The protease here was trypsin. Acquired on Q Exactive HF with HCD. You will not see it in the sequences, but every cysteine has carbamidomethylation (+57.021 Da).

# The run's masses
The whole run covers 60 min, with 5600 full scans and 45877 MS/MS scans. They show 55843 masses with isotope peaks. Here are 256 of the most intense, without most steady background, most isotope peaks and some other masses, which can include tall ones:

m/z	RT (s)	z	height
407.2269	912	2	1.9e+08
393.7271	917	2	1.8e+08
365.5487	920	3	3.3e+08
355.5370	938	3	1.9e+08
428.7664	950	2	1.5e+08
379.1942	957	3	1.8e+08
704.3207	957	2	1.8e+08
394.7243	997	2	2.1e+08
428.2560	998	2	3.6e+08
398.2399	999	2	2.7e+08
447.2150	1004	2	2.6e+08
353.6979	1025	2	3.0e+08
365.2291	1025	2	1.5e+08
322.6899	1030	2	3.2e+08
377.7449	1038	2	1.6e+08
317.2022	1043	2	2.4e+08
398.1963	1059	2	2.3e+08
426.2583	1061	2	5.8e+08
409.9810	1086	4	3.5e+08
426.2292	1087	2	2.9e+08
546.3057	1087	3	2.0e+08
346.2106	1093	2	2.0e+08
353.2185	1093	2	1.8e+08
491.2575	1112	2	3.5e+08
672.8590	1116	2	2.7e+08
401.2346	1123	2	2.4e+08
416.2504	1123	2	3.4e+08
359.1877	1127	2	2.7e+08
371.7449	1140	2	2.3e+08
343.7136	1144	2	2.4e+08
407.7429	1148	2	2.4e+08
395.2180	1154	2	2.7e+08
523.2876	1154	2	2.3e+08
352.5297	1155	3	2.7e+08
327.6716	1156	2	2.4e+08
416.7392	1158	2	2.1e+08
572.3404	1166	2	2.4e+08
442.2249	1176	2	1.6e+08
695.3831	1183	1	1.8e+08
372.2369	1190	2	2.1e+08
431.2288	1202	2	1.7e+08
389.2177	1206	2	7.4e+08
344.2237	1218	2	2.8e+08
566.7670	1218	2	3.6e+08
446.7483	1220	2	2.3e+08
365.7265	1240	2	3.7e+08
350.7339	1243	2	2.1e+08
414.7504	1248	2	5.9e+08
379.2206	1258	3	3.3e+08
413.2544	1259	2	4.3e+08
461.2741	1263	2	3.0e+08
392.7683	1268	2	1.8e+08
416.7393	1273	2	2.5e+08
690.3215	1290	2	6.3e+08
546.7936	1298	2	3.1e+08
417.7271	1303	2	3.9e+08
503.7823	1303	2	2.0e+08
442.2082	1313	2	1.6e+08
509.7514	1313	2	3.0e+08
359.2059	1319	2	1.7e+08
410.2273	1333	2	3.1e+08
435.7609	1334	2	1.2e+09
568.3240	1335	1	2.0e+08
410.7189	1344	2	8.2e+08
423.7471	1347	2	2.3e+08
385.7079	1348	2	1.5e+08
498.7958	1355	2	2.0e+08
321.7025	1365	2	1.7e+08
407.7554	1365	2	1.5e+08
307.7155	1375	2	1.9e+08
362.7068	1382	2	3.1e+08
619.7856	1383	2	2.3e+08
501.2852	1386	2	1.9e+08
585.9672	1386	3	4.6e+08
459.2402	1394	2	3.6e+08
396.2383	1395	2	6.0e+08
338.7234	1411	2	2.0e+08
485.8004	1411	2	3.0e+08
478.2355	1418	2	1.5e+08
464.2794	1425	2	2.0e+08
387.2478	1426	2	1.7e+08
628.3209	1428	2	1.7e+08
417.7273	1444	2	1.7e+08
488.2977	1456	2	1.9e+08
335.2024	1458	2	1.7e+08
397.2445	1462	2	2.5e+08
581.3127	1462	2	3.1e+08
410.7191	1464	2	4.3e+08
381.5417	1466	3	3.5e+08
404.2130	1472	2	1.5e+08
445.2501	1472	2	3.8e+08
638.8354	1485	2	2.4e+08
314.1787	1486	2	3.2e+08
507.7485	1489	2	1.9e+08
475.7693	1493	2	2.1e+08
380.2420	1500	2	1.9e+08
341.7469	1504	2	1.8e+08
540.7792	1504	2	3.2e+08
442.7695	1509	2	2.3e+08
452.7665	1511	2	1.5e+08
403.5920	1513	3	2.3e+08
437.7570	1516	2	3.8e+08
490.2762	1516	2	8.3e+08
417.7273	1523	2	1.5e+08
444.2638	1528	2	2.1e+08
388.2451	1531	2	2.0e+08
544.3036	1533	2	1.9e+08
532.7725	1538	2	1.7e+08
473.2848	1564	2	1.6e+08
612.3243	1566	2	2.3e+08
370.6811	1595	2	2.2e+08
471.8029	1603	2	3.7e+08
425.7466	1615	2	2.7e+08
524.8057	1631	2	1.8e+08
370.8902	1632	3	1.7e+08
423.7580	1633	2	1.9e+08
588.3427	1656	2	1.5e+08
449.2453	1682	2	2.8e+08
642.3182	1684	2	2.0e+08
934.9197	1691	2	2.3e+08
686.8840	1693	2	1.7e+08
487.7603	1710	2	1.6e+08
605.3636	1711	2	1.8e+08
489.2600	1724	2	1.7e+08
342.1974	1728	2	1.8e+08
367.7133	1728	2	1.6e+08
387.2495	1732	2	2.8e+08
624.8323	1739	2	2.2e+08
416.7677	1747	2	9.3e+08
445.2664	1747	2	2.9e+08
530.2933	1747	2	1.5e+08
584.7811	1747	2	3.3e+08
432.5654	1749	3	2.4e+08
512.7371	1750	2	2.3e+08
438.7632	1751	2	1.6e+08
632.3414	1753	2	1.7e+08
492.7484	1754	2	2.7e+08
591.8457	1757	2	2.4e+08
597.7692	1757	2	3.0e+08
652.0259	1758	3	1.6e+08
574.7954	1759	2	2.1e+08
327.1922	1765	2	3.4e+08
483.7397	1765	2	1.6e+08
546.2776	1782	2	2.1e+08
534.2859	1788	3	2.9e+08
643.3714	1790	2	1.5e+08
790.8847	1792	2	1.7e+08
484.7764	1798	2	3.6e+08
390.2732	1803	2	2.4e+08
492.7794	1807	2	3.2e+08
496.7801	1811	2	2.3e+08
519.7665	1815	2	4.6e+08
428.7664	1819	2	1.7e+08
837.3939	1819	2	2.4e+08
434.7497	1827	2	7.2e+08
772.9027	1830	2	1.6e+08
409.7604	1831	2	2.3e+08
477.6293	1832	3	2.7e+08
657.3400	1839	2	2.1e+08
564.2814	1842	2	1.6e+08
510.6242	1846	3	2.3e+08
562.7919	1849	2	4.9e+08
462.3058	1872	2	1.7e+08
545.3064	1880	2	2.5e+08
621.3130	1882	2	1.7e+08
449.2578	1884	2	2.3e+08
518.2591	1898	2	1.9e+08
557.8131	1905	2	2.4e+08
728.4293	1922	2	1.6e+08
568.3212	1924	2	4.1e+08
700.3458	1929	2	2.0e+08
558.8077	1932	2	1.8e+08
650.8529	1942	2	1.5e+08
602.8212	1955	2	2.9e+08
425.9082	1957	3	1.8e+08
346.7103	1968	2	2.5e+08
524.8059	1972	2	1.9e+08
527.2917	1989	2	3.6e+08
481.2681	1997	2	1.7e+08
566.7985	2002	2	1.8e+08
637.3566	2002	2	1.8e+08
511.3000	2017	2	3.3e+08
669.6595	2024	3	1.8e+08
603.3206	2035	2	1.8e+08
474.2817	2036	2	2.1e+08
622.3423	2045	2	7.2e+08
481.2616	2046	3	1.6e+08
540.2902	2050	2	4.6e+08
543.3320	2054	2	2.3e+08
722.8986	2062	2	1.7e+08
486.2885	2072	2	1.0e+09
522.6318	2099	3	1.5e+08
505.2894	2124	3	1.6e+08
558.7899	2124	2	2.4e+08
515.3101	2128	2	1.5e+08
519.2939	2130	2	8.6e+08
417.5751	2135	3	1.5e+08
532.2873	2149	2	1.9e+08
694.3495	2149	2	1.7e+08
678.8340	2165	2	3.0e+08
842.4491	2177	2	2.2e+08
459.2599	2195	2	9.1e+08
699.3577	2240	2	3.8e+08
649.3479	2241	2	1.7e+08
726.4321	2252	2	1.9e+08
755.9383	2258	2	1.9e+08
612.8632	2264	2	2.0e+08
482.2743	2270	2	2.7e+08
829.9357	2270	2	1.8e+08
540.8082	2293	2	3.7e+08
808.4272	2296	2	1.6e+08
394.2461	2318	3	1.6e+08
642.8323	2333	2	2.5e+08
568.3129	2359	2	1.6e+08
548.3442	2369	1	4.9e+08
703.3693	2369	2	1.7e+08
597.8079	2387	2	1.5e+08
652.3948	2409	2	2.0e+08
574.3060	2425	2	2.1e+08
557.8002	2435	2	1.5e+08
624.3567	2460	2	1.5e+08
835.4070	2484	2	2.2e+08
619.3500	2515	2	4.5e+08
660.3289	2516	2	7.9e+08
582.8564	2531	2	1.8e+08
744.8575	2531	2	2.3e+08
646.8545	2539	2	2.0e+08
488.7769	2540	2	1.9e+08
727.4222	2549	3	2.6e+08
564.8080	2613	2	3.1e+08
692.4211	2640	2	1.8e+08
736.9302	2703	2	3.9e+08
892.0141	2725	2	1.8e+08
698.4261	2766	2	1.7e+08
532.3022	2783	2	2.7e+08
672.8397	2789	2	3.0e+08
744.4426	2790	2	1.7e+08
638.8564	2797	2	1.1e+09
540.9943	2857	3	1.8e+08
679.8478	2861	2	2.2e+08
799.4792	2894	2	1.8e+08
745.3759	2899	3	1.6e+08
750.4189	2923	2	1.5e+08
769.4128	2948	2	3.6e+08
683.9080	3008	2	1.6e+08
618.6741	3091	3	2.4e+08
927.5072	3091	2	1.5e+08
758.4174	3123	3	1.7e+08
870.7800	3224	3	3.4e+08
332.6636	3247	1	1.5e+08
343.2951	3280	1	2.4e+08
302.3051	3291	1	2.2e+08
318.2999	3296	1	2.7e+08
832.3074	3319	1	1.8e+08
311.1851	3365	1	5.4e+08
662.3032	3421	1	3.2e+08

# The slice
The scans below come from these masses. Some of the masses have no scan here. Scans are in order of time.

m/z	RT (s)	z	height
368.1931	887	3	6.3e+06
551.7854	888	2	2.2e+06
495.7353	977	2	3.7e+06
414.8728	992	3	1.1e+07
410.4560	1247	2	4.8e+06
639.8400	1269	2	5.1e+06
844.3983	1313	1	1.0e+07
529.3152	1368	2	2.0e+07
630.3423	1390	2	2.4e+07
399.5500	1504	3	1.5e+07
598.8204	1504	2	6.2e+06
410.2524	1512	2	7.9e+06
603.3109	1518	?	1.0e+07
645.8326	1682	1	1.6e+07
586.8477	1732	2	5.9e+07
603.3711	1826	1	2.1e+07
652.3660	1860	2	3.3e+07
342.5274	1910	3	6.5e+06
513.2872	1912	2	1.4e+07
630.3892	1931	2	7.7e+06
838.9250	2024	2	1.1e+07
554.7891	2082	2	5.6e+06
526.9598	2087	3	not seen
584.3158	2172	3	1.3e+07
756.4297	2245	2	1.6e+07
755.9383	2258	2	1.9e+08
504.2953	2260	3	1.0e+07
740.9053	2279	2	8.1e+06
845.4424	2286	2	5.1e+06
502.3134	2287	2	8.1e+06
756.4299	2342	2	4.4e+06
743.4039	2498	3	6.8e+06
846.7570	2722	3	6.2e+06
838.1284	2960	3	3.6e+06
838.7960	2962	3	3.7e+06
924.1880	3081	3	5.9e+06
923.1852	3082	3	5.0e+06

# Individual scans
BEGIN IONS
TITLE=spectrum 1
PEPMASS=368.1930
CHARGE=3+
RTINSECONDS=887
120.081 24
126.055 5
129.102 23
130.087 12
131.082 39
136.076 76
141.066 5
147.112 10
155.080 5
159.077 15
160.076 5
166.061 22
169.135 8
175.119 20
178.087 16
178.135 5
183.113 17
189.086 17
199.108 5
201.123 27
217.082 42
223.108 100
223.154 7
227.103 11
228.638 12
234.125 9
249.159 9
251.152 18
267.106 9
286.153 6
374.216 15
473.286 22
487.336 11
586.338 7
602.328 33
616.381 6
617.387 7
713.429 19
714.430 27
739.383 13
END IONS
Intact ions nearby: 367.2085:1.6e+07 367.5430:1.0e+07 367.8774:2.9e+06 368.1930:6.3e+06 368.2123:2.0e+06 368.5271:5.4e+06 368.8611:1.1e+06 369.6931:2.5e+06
Annotated peaks: 175.12 [y1 +R], 374.22 [y3 +AQ], 473.29 [y4 +V], 602.33 [y5 +E], 739.38 [y6 +H], 286.15 [y2-NH3], 223.11 [a2], 136.08 [Imm-Y]
Likeliest peptide: SYIHEVAQR
P(correct): 0.99

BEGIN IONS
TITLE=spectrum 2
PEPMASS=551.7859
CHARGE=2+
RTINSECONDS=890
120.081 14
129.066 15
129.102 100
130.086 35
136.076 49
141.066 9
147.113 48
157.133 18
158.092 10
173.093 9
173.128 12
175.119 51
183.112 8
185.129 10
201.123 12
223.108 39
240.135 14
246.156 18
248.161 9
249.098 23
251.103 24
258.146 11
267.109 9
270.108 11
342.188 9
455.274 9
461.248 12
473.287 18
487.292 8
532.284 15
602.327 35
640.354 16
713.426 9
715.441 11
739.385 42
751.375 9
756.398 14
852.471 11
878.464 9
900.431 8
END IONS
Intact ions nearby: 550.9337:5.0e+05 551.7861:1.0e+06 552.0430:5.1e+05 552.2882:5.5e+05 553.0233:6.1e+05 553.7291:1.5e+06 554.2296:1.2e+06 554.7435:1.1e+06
The same neutral mass as scan 1, in a different charge state and at about the same time. The peaks in common include scan 1's y1, y4, y5 and y6.
Annotated peaks: 175.12 [y1 +R], 473.29 [y4 +VAQ], 602.33 [y5 +E], 739.39 [y6 +H], 852.47 [y7 +I], 251.10 [b2 +SY], 158.09 [y1-NH3], 455.27 [y4-H2O], 223.11 [a2], 136.08 [Imm-Y]
Likeliest peptide: SYIHEVAQR
P(correct): 0.99

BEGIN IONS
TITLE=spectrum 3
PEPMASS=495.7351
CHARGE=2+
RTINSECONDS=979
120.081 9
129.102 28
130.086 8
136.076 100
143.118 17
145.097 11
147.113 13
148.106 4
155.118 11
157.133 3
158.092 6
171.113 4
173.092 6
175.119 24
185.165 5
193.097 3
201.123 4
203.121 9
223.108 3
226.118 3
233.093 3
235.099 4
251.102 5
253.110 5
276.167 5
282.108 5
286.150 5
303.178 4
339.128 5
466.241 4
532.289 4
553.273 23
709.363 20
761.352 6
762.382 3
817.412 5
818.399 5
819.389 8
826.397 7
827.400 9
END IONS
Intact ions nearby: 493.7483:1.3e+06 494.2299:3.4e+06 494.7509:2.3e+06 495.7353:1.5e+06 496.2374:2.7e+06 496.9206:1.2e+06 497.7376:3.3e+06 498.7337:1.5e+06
Annotated peaks: 175.12 [y1 +R], 303.18 [y3 +GA], 466.24 [y4 +Y], 553.27 [y5 +S], 709.36 [y7 +GV], 158.09 [y1-NH3], 286.15 [y3-NH3], 251.10 [a2], 136.08 [Imm-Y]
Likeliest peptide: YDGVSYGAR at M+3
P(correct): 0.99

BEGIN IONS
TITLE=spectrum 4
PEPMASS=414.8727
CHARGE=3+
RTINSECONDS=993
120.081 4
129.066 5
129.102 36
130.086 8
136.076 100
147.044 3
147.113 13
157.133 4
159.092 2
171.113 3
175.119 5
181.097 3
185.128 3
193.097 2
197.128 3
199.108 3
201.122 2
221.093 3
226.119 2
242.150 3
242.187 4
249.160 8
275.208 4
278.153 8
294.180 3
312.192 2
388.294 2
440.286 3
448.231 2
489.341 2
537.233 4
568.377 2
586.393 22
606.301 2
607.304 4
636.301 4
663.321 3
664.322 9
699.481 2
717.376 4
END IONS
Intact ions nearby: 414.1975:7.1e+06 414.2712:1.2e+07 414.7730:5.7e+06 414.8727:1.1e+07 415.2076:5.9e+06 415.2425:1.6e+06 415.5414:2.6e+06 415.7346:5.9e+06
Annotated peaks: 147.11 [y1 +K], 278.15 [y2 +M], 537.23 [y5 +GSD], 636.30 [y6 +V], 607.30 [b5], 129.10 [y1-H2O], 130.09 [y1-NH3], 249.16 [a2], 201.12 [internal LS], 136.08 [Imm-Y]
Likeliest peptide: YLSDKVGSDMK
P(correct): 0.70

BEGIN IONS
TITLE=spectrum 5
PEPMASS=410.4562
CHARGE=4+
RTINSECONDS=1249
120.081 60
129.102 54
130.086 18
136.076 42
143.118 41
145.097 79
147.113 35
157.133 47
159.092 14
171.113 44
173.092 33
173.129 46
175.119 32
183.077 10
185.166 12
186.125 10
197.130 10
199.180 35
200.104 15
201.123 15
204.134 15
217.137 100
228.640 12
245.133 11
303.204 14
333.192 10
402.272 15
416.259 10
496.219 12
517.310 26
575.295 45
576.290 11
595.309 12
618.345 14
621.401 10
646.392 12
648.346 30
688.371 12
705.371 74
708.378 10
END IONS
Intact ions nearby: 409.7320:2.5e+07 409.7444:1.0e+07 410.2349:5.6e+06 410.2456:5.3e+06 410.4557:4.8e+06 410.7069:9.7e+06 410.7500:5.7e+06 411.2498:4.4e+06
Annotated peaks: none made
Likeliest peptide: not identified

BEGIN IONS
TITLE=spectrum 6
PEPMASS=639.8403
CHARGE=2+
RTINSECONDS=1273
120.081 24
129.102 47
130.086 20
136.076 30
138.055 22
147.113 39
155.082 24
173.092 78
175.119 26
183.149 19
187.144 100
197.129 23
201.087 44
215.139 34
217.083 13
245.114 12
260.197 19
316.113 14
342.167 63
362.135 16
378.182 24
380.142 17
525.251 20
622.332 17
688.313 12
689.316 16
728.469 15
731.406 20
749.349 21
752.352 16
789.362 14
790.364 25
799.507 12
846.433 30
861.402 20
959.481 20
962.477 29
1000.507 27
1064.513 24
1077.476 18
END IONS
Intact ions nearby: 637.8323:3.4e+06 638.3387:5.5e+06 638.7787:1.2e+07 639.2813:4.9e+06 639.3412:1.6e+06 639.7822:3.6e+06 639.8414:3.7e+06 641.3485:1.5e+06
Annotated peaks: 147.11 [y1 +K], 728.47 [y8], 799.51 [y9 +A], 129.10 [y1-H2O], 130.09 [y1-NH3]
Likeliest peptide: M[+15.9949]N[+0.9840]NTAAAGVALVK at M+2
P(correct): 0.30
Not ruled out: M[+15.9949]NNTAAAGVALVK at M+3 0.20
Deamidation and a 13C precursor both add about 1 Da.

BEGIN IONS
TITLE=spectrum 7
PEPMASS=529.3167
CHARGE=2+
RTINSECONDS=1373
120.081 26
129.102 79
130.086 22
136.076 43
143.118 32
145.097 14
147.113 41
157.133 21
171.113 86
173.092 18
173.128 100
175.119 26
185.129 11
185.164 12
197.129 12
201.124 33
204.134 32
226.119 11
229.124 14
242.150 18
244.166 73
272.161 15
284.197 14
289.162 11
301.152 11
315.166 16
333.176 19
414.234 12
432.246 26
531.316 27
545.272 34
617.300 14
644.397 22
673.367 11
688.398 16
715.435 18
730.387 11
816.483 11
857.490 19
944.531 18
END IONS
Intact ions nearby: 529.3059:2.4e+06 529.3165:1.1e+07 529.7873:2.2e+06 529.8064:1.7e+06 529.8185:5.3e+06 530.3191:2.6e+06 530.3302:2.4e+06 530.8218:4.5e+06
Annotated peaks: 147.11 [y1 +K], 204.13 [y2 +G], 333.18 [y3 +E], 432.25 [y4 +V], 531.32 [y5 +V], 644.40 [y6 +I], 715.44 [y7 +A], 816.48 [y8 +T], 171.11 [b2 +LG], 242.15 [b3 +A], 414.23 [b5 +TA], 129.10 [y1-H2O], 130.09 [y1-NH3], 315.17 [y3-H2O], 143.12 [a2], 284.20 [internal AIV], 301.15 [internal GATA]
Likeliest peptide: LGATAIVVEGK
P(correct): 0.99

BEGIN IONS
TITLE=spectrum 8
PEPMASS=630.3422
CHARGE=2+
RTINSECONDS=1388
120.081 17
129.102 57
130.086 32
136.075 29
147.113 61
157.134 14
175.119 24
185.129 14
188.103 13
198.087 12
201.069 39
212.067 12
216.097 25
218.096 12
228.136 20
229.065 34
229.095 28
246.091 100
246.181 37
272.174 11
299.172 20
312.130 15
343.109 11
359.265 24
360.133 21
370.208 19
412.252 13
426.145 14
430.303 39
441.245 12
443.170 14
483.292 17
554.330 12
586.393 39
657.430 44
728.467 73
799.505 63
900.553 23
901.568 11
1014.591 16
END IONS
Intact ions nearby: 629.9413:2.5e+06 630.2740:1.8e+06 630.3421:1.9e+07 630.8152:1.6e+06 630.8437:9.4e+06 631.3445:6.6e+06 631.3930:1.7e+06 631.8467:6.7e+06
Annotated peaks: 147.11 [y1 +K], 246.18 [y2 +V], 359.27 [y3 +L], 430.30 [y4 +A], 586.39 [y6 +GV], 657.43 [y7 +A], 728.47 [y8 +A], 799.51 [y9 +A], 900.55 [y10 +T], 1014.59 [y11 +N], 246.09 [b2 +MN], 360.13 [b3 +N], 129.10 [y1-H2O], 130.09 [y1-NH3], 229.07 [b2-NH3], 343.11 [b3-NH3], 443.17 [b4-H2O], 218.10 [a2], 157.13 [internal AL-CO], 185.13 [internal AL], 188.10 [internal NT-CO], 198.09 [internal NT-H2O], 216.10 [internal NT], 228.14 [internal AGV], 229.10 [internal NN], 299.17 [internal AAGV]
Likeliest peptide: MNNTAAAGVALVK
P(correct): 0.99

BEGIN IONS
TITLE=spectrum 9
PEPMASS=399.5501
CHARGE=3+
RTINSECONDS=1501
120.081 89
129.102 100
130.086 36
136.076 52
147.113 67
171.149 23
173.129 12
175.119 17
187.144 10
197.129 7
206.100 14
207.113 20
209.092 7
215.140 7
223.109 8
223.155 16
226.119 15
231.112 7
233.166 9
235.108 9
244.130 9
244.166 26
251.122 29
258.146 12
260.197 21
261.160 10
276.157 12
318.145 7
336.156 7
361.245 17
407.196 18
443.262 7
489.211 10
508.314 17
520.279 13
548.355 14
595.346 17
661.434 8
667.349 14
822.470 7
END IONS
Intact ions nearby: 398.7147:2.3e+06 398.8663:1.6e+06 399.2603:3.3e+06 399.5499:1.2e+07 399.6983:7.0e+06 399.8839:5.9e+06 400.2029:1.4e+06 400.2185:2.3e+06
Annotated peaks: 147.11 [y1 +K], 260.20 [y2 +L], 361.25 [y3 +T], 508.31 [y4 +F], 595.35 [y5 +S], 822.47 [y7 +NI], 489.21 [b4], 129.10 [y1-H2O], 130.09 [y1-NH3], 318.15 [internal SFT-H2O], 336.16 [internal SFT], 443.26 [internal KNIS], 120.08 [Imm-F]
Likeliest peptide: MDKNISFTLK
P(correct): 0.99

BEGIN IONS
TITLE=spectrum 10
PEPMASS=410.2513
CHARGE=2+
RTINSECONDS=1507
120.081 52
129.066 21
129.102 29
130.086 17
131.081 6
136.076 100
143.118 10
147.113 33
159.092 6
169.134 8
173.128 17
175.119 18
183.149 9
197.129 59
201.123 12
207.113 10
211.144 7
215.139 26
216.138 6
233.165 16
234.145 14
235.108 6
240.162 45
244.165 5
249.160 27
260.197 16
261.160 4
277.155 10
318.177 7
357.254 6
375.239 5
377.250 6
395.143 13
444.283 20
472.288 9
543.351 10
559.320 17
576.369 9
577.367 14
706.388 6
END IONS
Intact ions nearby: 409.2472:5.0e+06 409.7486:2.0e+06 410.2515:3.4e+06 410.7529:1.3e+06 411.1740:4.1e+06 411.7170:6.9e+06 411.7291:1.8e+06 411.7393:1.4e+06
Annotated peaks: none made
Likeliest peptide: none found

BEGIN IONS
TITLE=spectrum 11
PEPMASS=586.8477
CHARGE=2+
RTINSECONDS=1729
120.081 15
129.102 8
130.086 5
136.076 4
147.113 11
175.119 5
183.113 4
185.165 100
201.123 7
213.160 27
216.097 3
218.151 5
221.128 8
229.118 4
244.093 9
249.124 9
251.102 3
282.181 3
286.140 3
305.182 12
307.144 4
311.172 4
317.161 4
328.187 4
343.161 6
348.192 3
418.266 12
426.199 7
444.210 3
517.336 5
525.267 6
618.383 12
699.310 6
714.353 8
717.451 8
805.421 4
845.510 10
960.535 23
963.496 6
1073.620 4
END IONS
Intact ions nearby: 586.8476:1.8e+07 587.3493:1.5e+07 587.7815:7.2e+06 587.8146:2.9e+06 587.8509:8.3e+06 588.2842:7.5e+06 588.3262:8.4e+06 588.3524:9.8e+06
Annotated peaks: 147.11 [y1 +K], 218.15 [y2 +A], 305.18 [y3 +S], 418.27 [y4 +L], 517.34 [y5 +V], 618.38 [y6 +T], 717.45 [y7 +V], 845.51 [y9 +GA], 960.54 [y10 +D], 1073.62 [y11 +L], 213.16 [b2 +VL], 328.19 [b3 +D], 129.10 [y1-H2O], 130.09 [y1-NH3], 201.12 [y2-NH3], 185.17 [a2], 229.12 [internal LD], 244.09 [internal DGA], 286.14 [internal LDG], 343.16 [internal DGAV]
Likeliest peptide: VLDGAVTVLSAK
P(correct): 0.99

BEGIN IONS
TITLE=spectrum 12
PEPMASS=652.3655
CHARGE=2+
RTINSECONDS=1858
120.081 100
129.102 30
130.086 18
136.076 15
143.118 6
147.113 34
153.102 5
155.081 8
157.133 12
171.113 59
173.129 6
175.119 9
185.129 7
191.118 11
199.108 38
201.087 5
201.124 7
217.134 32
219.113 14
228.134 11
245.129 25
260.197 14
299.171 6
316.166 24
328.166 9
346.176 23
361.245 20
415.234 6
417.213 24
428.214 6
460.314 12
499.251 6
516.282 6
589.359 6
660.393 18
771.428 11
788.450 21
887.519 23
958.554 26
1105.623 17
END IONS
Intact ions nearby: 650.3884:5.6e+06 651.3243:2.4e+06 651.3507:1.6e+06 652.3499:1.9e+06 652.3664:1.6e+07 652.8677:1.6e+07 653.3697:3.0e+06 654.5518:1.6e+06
Annotated peaks: 147.11 [y1 +K], 260.20 [y2 +L], 361.25 [y3 +T], 460.31 [y4 +V], 589.36 [y5 +E], 660.39 [y6 +A], 788.45 [y7 +Q], 887.52 [y8 +V], 958.55 [y9 +A], 1105.62 [y10 +F], 199.11 [b2 +TP], 346.18 [b3 +F], 417.21 [b4 +A], 516.28 [b5 +V], 129.10 [y1-H2O], 130.09 [y1-NH3], 771.43 [y7-NH3], 328.17 [b3-H2O], 171.11 [a2], 173.13 [internal VT-CO], 191.12 [internal FA-CO], 201.09 [internal AE], 201.12 [internal VT], 217.13 [internal PF-CO], 219.11 [internal FA], 228.13 [internal VQ], 245.13 [internal PF], 299.17 [internal AVQ], 316.17 [internal PFA], 415.23 [internal PFAV], 428.21 [internal VQAE], 120.08 [Imm-F]
Likeliest peptide: TPFAVQAEVTLK
P(correct): 0.99

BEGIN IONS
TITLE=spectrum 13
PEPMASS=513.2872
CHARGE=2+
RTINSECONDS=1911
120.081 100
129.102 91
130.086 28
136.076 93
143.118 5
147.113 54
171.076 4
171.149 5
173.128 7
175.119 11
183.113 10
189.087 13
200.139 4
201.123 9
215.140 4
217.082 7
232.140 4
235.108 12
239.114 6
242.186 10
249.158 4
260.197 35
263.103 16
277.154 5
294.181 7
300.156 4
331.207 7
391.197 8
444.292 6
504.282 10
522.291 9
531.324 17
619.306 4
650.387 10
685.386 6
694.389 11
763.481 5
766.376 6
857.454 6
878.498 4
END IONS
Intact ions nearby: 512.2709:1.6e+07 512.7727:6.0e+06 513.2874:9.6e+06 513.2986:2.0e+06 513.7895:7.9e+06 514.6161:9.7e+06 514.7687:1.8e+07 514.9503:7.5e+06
Annotated peaks: 147.11 [y1 +K], 260.20 [y2 +I], 522.29 [y4 +FD], 650.39 [y5 +K], 878.50 [y7 +DI], 263.10 [b2 +FD], 504.28 [b4 +IK], 766.38 [b6 +FD], 129.10 [y1-H2O], 130.09 [y1-NH3], 242.19 [y2-H2O], 235.11 [a2], 391.20 [internal KFD], 120.08 [Imm-F]
Likeliest peptide: FDIKFDIK
P(correct): 0.99

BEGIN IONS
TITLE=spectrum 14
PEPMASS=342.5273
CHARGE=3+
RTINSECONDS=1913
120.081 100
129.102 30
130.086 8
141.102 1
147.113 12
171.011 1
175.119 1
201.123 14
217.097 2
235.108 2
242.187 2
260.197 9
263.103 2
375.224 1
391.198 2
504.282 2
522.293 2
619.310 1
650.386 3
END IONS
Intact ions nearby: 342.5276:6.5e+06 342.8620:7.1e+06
Same neutral mass as scan 13, at another charge and at about the same time. Shared peaks include that scan's b2, b4, y1, y2, y4 and y5.
Annotated peaks: 147.11 [y1 +K], 260.20 [y2 +I], 375.22 [y3 +D], 522.29 [y4 +F], 650.39 [y5 +K], 263.10 [b2 +FD], 504.28 [b4 +IK], 129.10 [y1-H2O], 130.09 [y1-NH3], 242.19 [y2-H2O], 235.11 [a2], 391.20 [internal KFD], 120.08 [Imm-F]
Likeliest peptide: FDIKFDIK
P(correct): 0.99

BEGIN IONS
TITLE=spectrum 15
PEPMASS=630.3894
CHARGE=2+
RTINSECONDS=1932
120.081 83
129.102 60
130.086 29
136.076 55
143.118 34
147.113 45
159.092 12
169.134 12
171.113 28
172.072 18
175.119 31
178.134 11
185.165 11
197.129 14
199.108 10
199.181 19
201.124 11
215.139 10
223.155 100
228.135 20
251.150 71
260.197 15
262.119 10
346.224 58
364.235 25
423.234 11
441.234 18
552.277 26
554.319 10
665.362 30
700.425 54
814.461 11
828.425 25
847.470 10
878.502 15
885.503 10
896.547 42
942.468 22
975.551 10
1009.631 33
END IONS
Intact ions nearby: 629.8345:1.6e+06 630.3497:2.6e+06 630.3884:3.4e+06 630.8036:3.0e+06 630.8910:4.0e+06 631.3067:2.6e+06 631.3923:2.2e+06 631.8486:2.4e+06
Annotated peaks: 147.11 [y1 +K], 260.20 [y2 +L], 700.43 [y6], 896.55 [y8 +PV], 1009.63 [y9 +I], 251.15 [b2 +HI], 364.24 [b3 +I], 129.10 [y1-H2O], 130.09 [y1-NH3], 346.22 [b3-H2O], 223.16 [a2], 169.13 [internal PV-CO], 171.11 [internal PT-CO], 197.13 [internal PV], 199.11 [internal PT], 215.14 [internal TI], 441.23 [internal PTIE], 554.32 [internal PTIEL]
Likeliest peptide: HIIPVPTIELK
P(correct): 0.99

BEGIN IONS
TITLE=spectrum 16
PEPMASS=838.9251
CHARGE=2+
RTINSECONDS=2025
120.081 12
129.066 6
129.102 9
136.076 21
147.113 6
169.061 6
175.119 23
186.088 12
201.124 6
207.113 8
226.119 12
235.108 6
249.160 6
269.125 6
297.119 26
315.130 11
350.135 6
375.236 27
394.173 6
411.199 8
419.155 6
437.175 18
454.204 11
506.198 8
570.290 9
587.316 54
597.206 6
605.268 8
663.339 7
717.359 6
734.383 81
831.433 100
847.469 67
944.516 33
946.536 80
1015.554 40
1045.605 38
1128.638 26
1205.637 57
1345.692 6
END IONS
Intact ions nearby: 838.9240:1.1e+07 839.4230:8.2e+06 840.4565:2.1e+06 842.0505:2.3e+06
Annotated peaks: 175.12 [y1 +R], 375.24 [y3 +SI], 587.32 [y5 +PD], 734.38 [y6 +F], 847.47 [y7 +I], 946.54 [y8 +V], 1045.61 [y9 +V], 1205.64 [y10 +C], 315.13 [b3 +EGQ], 570.29 [y5-NH3], 717.36 [y6-NH3], 169.06 [b2-H2O], 297.12 [b3-H2O], 454.20 [b4-NH3], 186.09 [internal GQ], 201.12 [internal SI], 120.08 [Imm-F]
Likeliest peptide: EGQRCVVIFPDSIR at M+1
P(correct): 0.45
Not ruled out: EGQ[+0.9840]RCVVIFPDSIR 0.45
Deamidation and a 13C precursor both add about 1 Da.

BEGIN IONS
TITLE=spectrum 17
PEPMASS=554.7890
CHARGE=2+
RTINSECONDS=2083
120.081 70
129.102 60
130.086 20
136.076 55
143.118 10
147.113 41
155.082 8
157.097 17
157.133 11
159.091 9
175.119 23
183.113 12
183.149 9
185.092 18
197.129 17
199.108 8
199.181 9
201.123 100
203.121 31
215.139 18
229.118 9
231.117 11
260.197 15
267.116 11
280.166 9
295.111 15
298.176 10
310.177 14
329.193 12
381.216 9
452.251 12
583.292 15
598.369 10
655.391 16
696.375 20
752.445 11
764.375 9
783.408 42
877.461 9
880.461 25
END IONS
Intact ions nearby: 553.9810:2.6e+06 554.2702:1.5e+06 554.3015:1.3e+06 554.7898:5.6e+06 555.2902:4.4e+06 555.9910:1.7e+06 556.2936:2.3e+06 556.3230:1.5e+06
Annotated peaks: 147.11 [y1 +K], 310.18 [y2 +Y], 381.22 [y3 +A], 452.25 [y4 +A], 583.29 [y5 +M], 696.38 [y6 +L], 783.41 [y7 +S], 880.46 [y8 +P], 229.12 [b2 +DL], 129.10 [y1-H2O], 130.09 [y1-NH3], 201.12 [a2], 298.18 [a3], 157.10 [internal PS-CO], 185.09 [internal PS], 136.08 [Imm-Y]
Likeliest peptide: DLPSLMAAYK
P(correct): 0.99

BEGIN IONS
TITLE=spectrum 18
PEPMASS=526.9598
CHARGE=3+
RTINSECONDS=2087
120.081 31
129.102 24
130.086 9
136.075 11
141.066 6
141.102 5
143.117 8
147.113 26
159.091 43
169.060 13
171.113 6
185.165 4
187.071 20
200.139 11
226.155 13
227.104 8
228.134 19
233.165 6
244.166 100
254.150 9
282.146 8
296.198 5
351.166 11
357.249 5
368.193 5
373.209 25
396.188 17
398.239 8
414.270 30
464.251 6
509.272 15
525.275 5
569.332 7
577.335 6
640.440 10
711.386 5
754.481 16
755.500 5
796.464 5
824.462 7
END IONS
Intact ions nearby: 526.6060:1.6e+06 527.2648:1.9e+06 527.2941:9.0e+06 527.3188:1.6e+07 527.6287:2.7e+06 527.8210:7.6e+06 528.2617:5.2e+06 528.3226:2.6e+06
Annotated peaks: 147.11 [y1 +K], 373.21 [y3 +PE], 569.33 [y5 +PV], 577.34 [y10++], 525.28 [b5], 824.46 [b8 +VSL], 129.10 [y1-H2O], 130.09 [y1-NH3], 796.46 [a8], 254.15 [internal GPV], 296.20 [internal PVV], 159.09 [Imm-W]
Likeliest peptide: DRGPVVSLWPVPEK
P(correct): 0.95
Not ruled out: DRGPVVSLWPVEPK 0.05
The peaks leave doubt about the order of one residue pair.

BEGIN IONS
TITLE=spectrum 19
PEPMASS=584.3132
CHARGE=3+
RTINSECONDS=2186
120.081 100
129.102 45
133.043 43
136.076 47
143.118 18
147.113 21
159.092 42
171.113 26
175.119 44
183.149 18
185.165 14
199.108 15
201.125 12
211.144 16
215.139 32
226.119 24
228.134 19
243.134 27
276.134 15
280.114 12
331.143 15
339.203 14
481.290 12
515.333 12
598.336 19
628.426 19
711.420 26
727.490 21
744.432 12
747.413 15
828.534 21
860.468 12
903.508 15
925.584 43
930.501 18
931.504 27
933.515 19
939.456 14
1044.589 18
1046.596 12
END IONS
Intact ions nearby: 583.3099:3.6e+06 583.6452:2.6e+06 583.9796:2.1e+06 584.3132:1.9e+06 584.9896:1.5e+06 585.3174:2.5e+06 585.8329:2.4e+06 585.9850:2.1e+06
Annotated peaks: 175.12 [y1 +R], 744.43 [y6], 930.50 [y8 +AD], 171.11 [b2 +LG], 331.14 [b3 +C], 143.12 [a2], 228.13 [internal GAV], 276.13 [internal FGA], 120.08 [Imm-F], 133.04 [Imm-C(cam)], 931.50 [y8 M+1]
Likeliest peptide: LGCFGAVIADVNDLKR at M+3
P(correct): 0.65

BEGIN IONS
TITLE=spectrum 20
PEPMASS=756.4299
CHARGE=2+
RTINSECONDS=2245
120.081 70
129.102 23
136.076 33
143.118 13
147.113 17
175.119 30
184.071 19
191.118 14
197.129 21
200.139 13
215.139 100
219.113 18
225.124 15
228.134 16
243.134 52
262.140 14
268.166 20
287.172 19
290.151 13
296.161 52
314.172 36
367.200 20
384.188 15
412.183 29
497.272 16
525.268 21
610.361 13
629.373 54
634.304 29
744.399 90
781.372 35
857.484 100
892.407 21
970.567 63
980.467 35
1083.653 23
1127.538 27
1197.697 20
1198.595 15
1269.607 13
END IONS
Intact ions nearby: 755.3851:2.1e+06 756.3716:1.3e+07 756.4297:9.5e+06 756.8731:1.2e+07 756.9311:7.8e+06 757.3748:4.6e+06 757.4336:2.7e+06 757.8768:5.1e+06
Annotated peaks: 175.12 [y1 +R], 629.37 [y6], 744.40 [y7 +N[+0.9840]], 857.48 [y8 +I], 970.57 [y9 +L], 1083.65 [y10 +L], 1197.70 [y11 +N], 184.07 [b3-H2O], 412.18 [b5-NH3], 525.27 [b6-NH3]
Likeliest peptide: GSGLNLLIN[+0.9840]NAGIVR
P(correct): 0.98

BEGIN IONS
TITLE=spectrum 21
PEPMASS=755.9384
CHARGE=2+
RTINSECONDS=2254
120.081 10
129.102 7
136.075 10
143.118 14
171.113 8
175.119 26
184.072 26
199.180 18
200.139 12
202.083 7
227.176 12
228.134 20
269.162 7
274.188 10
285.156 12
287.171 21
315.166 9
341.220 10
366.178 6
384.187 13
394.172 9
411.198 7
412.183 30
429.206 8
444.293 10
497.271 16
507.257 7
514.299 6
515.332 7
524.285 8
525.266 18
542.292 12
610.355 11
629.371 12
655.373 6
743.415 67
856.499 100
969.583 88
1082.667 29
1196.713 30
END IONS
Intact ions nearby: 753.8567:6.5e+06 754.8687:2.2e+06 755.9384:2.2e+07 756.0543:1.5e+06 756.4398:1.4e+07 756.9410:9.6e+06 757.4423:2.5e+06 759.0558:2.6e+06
Relative to scan 20, this peptide measures about 0.98 Da lighter. Shared peaks include scan 20's y1 and y6. Shifted by that mass: scan 20's y7 to 743.42, y8 to 856.50, y9 to 969.58, y10 to 1082.67, y11 to 1196.71.
Annotated peaks: 175.12 [y1 +R], 274.19 [y2 +V], 444.29 [y4 +GI], 515.33 [y5 +A], 629.37 [y6 +N], 743.42 [y7 +N], 856.50 [y8 +I], 969.58 [y9 +L], 1082.67 [y10 +L], 1196.71 [y11 +N], 202.08 [b3 +GSG], 315.17 [b4 +L], 429.21 [b5 +N], 542.29 [b6 +L], 655.37 [b7 +L], 184.07 [b3-H2O], 411.20 [b5-H2O], 412.18 [b5-NH3], 524.29 [b6-H2O], 525.27 [b6-NH3], 287.17 [a4], 514.30 [a6], 143.12 [internal GL-CO], 171.11 [internal GL], 199.18 [internal LL-CO], 200.14 [internal LN-CO], 227.18 [internal LL], 228.13 [internal LN], 285.16 [internal GLN], 341.22 [internal LNL]
Likeliest peptide: GSGLNLLINNAGIVR
P(correct): 0.99

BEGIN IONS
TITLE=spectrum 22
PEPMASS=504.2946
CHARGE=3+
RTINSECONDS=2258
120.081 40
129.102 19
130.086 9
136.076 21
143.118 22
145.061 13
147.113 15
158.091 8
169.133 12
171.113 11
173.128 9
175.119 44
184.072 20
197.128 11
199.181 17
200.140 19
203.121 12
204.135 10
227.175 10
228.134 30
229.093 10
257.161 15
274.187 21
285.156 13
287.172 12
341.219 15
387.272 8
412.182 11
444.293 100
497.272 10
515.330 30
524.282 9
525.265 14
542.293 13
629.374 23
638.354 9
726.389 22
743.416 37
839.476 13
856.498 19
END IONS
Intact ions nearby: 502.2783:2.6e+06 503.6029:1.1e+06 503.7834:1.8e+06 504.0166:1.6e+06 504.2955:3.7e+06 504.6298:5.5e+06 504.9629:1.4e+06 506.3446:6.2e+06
Same neutral mass as scan 21, at another charge and at about the same time. The peaks in common include scan 21's b6, y1, y2, y4, y5, y6, y7 and y8.
Annotated peaks: 175.12 [y1 +R], 274.19 [y2 +V], 387.27 [y3 +I], 444.29 [y4 +G], 515.33 [y5 +A], 629.37 [y6 +N], 743.42 [y7 +N], 856.50 [y8 +I], 145.06 [b2 +GS], 542.29 [b6], 158.09 [y1-NH3], 257.16 [y2-NH3], 726.39 [y7-NH3], 839.48 [y8-NH3], 184.07 [b3-H2O], 412.18 [b5-NH3], 524.28 [b6-H2O], 525.27 [b6-NH3], 638.35 [b7-NH3], 143.12 [internal GL-CO], 171.11 [internal GL], 199.18 [internal LL-CO], 200.14 [internal LN-CO], 227.18 [internal LL], 228.13 [internal LN], 229.09 [internal NN], 285.16 [internal GLN], 341.22 [internal LNL]
Likeliest peptide: GSGLNLLINNAGIVR
P(correct): 0.99

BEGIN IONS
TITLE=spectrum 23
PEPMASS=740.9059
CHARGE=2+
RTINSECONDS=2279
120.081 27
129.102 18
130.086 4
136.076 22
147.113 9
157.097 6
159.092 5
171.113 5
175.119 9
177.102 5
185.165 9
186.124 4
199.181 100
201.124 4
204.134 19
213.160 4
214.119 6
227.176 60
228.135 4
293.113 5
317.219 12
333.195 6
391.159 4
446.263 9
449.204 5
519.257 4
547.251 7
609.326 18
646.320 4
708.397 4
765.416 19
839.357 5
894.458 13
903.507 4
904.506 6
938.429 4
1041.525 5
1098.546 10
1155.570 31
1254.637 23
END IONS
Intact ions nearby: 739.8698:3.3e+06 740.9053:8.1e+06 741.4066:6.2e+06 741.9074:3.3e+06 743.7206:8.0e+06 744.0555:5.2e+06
Annotated peaks: 147.11 [y1 +K], 204.13 [y2 +G], 317.22 [y3 +I], 446.26 [y4 +E], 609.33 [y5 +Y], 708.40 [y6 +V], 765.42 [y7 +G], 894.46 [y8 +E], 1041.53 [y9 +F], 1098.55 [y10 +G], 1155.57 [y11 +G], 1254.64 [y12 +V], 227.18 [b2 +LI], 129.10 [y1-H2O], 130.09 [y1-NH3], 186.12 [y2-H2O], 199.18 [a2], 157.10 [internal VG], 171.11 [internal IG], 185.17 [internal IV-CO], 213.16 [internal IV], 214.12 [internal VGG], 293.11 [internal YE], 391.16 [internal GGFE], 449.20 [internal EGVY], 120.08 [Imm-F], 136.08 [Imm-Y]
Likeliest peptide: LIVGGFEGVYEIGK
P(correct): 0.99

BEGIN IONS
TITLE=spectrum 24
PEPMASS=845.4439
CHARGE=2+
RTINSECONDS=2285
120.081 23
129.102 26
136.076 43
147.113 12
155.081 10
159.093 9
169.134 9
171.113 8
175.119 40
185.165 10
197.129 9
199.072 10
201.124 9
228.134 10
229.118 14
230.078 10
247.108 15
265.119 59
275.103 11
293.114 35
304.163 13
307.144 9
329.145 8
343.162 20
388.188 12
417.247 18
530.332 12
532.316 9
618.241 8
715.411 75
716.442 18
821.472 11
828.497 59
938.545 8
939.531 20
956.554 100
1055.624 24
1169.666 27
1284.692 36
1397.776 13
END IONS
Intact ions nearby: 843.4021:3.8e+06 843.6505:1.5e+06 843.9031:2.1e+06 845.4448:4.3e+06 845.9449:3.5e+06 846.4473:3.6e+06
Annotated peaks: 175.12 [y1 +R], 304.16 [y2 +E], 417.25 [y3 +L], 530.33 [y4 +I], 715.41 [y6 +GQ], 828.50 [y7 +L], 956.55 [y8 +Q], 1055.62 [y9 +V], 1169.67 [y10 +N], 1284.69 [y11 +D], 1397.78 [y12 +L], 293.11 [b2 +EY], 938.55 [y8-H2O], 939.53 [y8-NH3], 275.10 [b2-H2O], 388.19 [b3-H2O], 618.24 [b5-NH3], 265.12 [a2], 171.11 [internal LG], 201.12 [internal LD-CO], 228.13 [internal VQ], 229.12 [internal LD], 230.08 [internal DN], 329.15 [internal DNV], 343.16 [internal LDN], 136.08 [Imm-Y]
Likeliest peptide: EYLDNVQLGQILER
P(correct): 0.99

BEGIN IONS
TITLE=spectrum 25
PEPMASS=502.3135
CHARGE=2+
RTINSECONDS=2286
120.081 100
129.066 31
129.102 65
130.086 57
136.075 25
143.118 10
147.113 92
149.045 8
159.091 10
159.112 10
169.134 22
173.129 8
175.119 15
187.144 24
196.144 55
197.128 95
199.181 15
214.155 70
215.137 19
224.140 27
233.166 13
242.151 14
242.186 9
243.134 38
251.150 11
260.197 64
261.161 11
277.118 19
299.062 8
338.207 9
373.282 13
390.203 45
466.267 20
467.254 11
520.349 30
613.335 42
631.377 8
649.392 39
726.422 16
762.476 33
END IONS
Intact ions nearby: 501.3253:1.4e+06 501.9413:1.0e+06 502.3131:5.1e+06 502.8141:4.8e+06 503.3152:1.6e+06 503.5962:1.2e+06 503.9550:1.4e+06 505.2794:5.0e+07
Annotated peaks: 147.11 [y1 +K], 260.20 [y2 +L], 373.28 [y3 +I], 520.35 [y4 +F], 649.39 [y5 +E], 762.48 [y6 +I], 242.15 [b2 +QI], 129.10 [y1-H2O], 130.09 [y1-NH3], 242.19 [y2-H2O], 631.38 [y5-H2O], 224.14 [b2-H2O], 338.21 [b3-NH3], 466.27 [b4-H2O], 467.25 [b4-NH3], 613.34 [b5-H2O], 726.42 [b6-H2O], 214.16 [a2], 215.14 [internal IE-CO], 233.17 [internal FI-CO], 243.13 [internal IE], 261.16 [internal FI], 277.12 [internal EF], 390.20 [internal IEF], 120.08 [Imm-F]
Likeliest peptide: QIIEFILK
P(correct): 0.99

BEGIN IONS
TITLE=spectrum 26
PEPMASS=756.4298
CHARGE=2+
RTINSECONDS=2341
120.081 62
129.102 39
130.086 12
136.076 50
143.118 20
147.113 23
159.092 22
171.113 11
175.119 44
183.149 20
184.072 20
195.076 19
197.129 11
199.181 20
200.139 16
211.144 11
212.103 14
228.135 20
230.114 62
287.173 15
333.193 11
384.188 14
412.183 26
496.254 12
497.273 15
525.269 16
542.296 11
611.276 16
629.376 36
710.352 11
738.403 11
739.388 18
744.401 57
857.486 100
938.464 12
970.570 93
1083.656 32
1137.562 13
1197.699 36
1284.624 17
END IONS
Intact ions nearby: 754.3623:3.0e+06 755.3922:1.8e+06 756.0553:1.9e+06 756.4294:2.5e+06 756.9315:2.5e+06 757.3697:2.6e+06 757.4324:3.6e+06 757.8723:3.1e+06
The same precursor as scan 20, but 2 min later. The peaks in common include scan 20's y1, y6, y7, y8, y9, y10 and y11.
Annotated peaks: 175.12 [y1 +R], 629.38 [y6], 744.40 [y7 +N[+0.9840]], 857.49 [y8 +I], 970.57 [y9 +L], 1083.66 [y10 +L], 1197.70 [y11 +N], 542.30 [b6], 184.07 [b3-H2O], 412.18 [b5-NH3], 525.27 [b6-NH3], 143.12 [internal GL-CO], 171.11 [internal GL], 200.14 [internal LN-CO], 228.14 [internal LN]
Likeliest peptide: GSGLNLLIN[+0.9840]NAGIVR
P(correct): 0.98

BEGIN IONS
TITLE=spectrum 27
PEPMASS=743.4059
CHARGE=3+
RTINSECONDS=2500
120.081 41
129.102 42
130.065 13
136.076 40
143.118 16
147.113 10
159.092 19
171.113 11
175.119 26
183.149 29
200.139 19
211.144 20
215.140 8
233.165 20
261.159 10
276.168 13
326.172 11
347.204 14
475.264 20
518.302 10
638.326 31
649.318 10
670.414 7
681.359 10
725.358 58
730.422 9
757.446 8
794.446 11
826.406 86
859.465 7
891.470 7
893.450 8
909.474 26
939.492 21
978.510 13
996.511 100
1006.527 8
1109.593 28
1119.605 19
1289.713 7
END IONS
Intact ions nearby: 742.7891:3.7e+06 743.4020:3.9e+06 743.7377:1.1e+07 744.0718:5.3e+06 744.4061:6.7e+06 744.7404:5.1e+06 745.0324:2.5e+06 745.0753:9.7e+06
Annotated peaks: 175.12 [y1 +R], 276.17 [y2 +T], 347.20 [y3 +A], 475.26 [y4 +Q], 638.33 [y5 +Y], 725.36 [y6 +S], 826.41 [y7 +T], 939.49 [y8 +L], 996.51 [y9 +G], 1109.59 [y10 +L], 261.16 [b2 +IF], 518.30 [b4 +KE], 681.36 [b5 +Y], 794.45 [b6 +I], 909.47 [b7 +D], 1006.53 [b8 +P], 1119.61 [b9 +L], 1289.71 [b11 +LG], 978.51 [y9-H2O], 891.47 [b7-H2O], 233.17 [a2], 143.12 [internal LG-CO], 171.11 [internal LG], 183.15 [internal PL-CO], 211.14 [internal PL], 215.14 [internal LT], 326.17 [internal IDP], 120.08 [Imm-F], 136.08 [Imm-Y]
Likeliest peptide: IFKEYIDPLLGLTSYQATR
P(correct): 0.99

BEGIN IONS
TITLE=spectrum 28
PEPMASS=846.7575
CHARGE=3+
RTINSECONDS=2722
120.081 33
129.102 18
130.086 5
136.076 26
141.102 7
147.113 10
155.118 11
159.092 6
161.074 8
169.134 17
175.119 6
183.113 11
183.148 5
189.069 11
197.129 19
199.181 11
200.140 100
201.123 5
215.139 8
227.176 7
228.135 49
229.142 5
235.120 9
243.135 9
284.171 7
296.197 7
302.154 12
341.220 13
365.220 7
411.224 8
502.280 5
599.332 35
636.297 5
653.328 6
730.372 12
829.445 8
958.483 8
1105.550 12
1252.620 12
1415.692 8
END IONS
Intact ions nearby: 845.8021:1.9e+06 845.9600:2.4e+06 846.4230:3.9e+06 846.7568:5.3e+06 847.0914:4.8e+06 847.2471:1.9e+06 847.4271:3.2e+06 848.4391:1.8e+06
Annotated peaks: 147.11 [y1 +K], 365.22 [y3 +FA], 183.11 [y3++], 502.28 [y4 +H], 599.33 [y5 +P], 730.37 [y6 +M], 829.45 [y7 +V], 958.48 [y8 +E], 1105.55 [y9 +F], 1252.62 [y10 +F], 1415.69 [y11 +Y], 228.14 [b2 +NI], 341.22 [b3 +I], 129.10 [y1-H2O], 130.09 [y1-NH3], 201.12 [y2-NH3], 200.14 [a2], 169.13 [internal PV-CO], 197.13 [internal PV], 199.18 [internal II-CO], 215.14 [internal IE-CO], 227.18 [internal II], 235.12 [internal PH], 243.14 [internal IE], 296.20 [internal PVV], 411.22 [internal PVVD], 653.33 [internal PVVDNQ], 120.08 [Imm-F], 136.08 [Imm-Y]
Likeliest peptide: NIIEPVVDNQYFFEVMPHFAK at M+1
P(correct): 0.98

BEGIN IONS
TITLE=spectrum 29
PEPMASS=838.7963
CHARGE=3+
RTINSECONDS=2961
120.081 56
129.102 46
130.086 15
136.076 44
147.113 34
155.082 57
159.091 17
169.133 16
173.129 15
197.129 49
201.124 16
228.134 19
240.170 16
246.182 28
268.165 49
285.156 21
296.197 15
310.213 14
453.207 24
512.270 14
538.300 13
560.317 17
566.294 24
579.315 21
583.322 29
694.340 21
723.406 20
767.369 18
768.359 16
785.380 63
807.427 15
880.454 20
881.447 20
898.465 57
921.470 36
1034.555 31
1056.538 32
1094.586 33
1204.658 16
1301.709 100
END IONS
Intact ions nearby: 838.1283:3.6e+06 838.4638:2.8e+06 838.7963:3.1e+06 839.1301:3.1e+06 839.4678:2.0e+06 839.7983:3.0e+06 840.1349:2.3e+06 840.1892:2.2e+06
Annotated peaks: 147.11 [y1 +K], 246.18 [y2 +V], 579.32 [y5 +FAD], 694.34 [y6 +D], 807.43 [y7 +L], 921.47 [y8 +N], 1034.56 [y9 +I], 1204.66 [y11 +GI], 1301.71 [y12 +P], 285.16 [b3 +QGV], 583.32 [b6 +QGI], 785.38 [b8 +SD], 898.47 [b9 +L], 129.10 [y1-H2O], 130.09 [y1-NH3], 453.21 [b5-NH3], 566.29 [b6-NH3], 767.37 [b8-H2O], 768.36 [b8-NH3], 880.45 [b9-H2O], 1094.59 [b11-H2O], 155.08 [internal PG], 169.13 [internal VP-CO], 173.13 [internal IS-CO], 197.13 [internal VP], 201.12 [internal IS], 228.13 [internal VQ], 268.17 [internal PGI], 120.08 [Imm-F]
Likeliest peptide: QGVQGISDLITVPGIINLDFADVK at M+2
P(correct): 0.99

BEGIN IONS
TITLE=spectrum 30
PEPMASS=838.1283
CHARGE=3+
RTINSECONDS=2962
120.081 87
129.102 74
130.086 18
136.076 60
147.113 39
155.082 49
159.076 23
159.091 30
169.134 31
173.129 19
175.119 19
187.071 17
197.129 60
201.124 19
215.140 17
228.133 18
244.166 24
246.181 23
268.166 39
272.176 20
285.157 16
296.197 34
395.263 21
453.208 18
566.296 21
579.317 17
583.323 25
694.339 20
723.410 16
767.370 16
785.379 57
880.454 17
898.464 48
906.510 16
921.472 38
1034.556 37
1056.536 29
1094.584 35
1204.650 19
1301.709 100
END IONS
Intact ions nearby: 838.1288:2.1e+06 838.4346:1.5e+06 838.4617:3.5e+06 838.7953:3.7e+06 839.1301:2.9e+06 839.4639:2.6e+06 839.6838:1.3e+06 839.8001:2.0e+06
Annotated peaks: 147.11 [y1 +K], 246.18 [y2 +V], 579.32 [y5 +FAD], 694.34 [y6 +D], 921.47 [y8 +NL], 1034.56 [y9 +I], 1204.65 [y11 +GI], 1301.71 [y12 +P], 285.16 [b3 +QGV], 583.32 [b6 +QGI], 785.38 [b8 +SD], 898.46 [b9 +L], 129.10 [y1-H2O], 130.09 [y1-NH3], 453.21 [b5-NH3], 566.30 [b6-NH3], 767.37 [b8-H2O], 880.45 [b9-H2O], 1094.58 [b11-H2O], 155.08 [internal PG], 159.08 [internal AD-CO], 169.13 [internal VP-CO], 173.13 [internal IS-CO], 187.07 [internal AD], 197.13 [internal VP], 201.12 [internal IS], 215.14 [internal IT], 228.13 [internal VQ], 268.17 [internal PGI], 120.08 [Imm-F]
Likeliest peptide: QGVQGISDLITVPGIINLDFADVK
P(correct): 0.99

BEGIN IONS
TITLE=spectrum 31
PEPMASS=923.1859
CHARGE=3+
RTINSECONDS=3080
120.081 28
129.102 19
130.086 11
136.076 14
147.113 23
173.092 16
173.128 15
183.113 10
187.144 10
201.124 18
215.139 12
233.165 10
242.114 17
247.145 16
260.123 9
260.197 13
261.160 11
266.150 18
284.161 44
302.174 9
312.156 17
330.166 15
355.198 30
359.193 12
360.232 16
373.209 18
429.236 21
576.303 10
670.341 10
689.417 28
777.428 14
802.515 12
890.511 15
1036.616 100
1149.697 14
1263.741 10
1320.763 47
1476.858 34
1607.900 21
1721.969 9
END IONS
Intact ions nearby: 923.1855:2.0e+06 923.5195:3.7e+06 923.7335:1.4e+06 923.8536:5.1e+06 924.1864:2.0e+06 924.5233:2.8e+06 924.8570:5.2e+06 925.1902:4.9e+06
Annotated peaks: 147.11 [y1 +K], 260.20 [y2 +I], 187.14 [y3++ +L], 689.42 [y6 +TSQ], 1036.62 [y9 +PHI], 1149.70 [y10 +L], 1263.74 [y11 +N], 1320.76 [y12 +G], 1476.86 [y14 +GV], 1607.90 [y15 +M], 201.12 [b2 +LS], 302.17 [b3 +T], 373.21 [b4 +A], 129.10 [y1-H2O], 130.09 [y1-NH3], 183.11 [b2-H2O], 284.16 [b3-H2O], 355.20 [b4-H2O], 670.34 [b7-H2O], 173.13 [a2], 173.09 [internal TA], 215.14 [internal TL], 233.17 [internal FL-CO], 242.11 [internal STA-H2O], 247.15 [internal VF], 260.12 [internal STA], 261.16 [internal FL], 312.16 [internal DTL-H2O], 330.17 [internal DTL], 359.19 [internal STAV], 429.24 [internal VDTL], 120.08 [Imm-F]
Likeliest peptide: LSTAVDTLVFLMGVGNLPHITSQLIK
P(correct): 0.99

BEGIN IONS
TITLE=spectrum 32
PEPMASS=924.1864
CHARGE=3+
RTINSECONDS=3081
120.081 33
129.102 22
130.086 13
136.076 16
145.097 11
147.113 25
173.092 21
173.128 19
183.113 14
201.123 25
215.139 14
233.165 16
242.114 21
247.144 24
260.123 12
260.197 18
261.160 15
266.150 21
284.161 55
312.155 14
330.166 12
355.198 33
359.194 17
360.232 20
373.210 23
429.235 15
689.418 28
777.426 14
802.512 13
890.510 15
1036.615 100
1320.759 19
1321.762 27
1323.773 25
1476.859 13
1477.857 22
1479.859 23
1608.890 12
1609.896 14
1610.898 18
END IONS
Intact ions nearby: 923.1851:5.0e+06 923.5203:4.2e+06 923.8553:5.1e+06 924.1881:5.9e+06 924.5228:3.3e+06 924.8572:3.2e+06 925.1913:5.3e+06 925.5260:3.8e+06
Annotated peaks: 147.11 [y1 +K], 260.20 [y2 +I], 689.42 [y6], 1036.62 [y9 +PHI], 1320.76 [y12 +GNL], 1476.86 [y14 +GV], 201.12 [b2 +LS], 373.21 [b4 +TA], 129.10 [y1-H2O], 130.09 [y1-NH3], 183.11 [b2-H2O], 284.16 [b3-H2O], 355.20 [b4-H2O], 173.13 [a2], 145.10 [internal TA-CO], 173.09 [internal TA], 215.14 [internal TL], 233.17 [internal FL-CO], 242.11 [internal STA-H2O], 247.14 [internal VF], 260.12 [internal STA], 261.16 [internal FL], 312.16 [internal DTL-H2O], 330.17 [internal DTL], 359.19 [internal STAV], 429.24 [internal VDTL], 120.08 [Imm-F], 1321.76 [y12 M+1], 1477.86 [y14 M+1]
Likeliest peptide: LSTAVDTLVFLMGVGNLPHITSQLIK at M+3
P(correct): 0.85
Not ruled out: LSTAVDTLVFLMGVGN[+0.9840]LPHITSQLIK at M+2 0.05
Deamidation and a 13C precursor both add about 1 Da.

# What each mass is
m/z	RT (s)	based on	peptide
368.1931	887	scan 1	SYIHEVAQR
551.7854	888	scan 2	SYIHEVAQR
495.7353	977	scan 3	YDGVSYGAR at M+3
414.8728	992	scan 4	YLSDKVGSDMK (uncertain)
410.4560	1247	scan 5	unlabelled
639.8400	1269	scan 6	M[+15.9949]N[+0.9840]NTAAAGVALVK at M+2 (only a guess)
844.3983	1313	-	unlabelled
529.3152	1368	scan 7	LGATAIVVEGK
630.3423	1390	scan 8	MNNTAAAGVALVK
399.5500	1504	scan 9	MDKNISFTLK
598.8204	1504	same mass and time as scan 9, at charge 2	MDKNISFTLK
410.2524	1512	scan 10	unlabelled
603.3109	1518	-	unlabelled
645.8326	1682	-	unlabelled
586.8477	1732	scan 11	VLDGAVTVLSAK
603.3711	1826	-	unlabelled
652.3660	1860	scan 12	TPFAVQAEVTLK
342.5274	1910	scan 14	FDIKFDIK
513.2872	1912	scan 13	FDIKFDIK
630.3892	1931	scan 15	HIIPVPTIELK
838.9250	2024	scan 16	EGQRCVVIFPDSIR at M+1 (uncertain)
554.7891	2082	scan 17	DLPSLMAAYK
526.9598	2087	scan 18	DRGPVVSLWPVPEK
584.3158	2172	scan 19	LGCFGAVIADVNDLKR at M+3 (uncertain)
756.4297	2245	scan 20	GSGLNLLIN[+0.9840]NAGIVR
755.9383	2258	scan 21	GSGLNLLINNAGIVR
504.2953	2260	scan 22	GSGLNLLINNAGIVR
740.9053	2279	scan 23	LIVGGFEGVYEIGK
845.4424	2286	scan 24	EYLDNVQLGQILER
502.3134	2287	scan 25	QIIEFILK
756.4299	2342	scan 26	GSGLNLLIN[+0.9840]NAGIVR
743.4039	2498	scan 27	IFKEYIDPLLGLTSYQATR
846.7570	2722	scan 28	NIIEPVVDNQYFFEVMPHFAK at M+1
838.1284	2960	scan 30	QGVQGISDLITVPGIINLDFADVK
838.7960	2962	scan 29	QGVQGISDLITVPGIINLDFADVK at M+2
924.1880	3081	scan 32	LSTAVDTLVFLMGVGNLPHITSQLIK at M+3
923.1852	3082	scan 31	LSTAVDTLVFLMGVGNLPHITSQLIK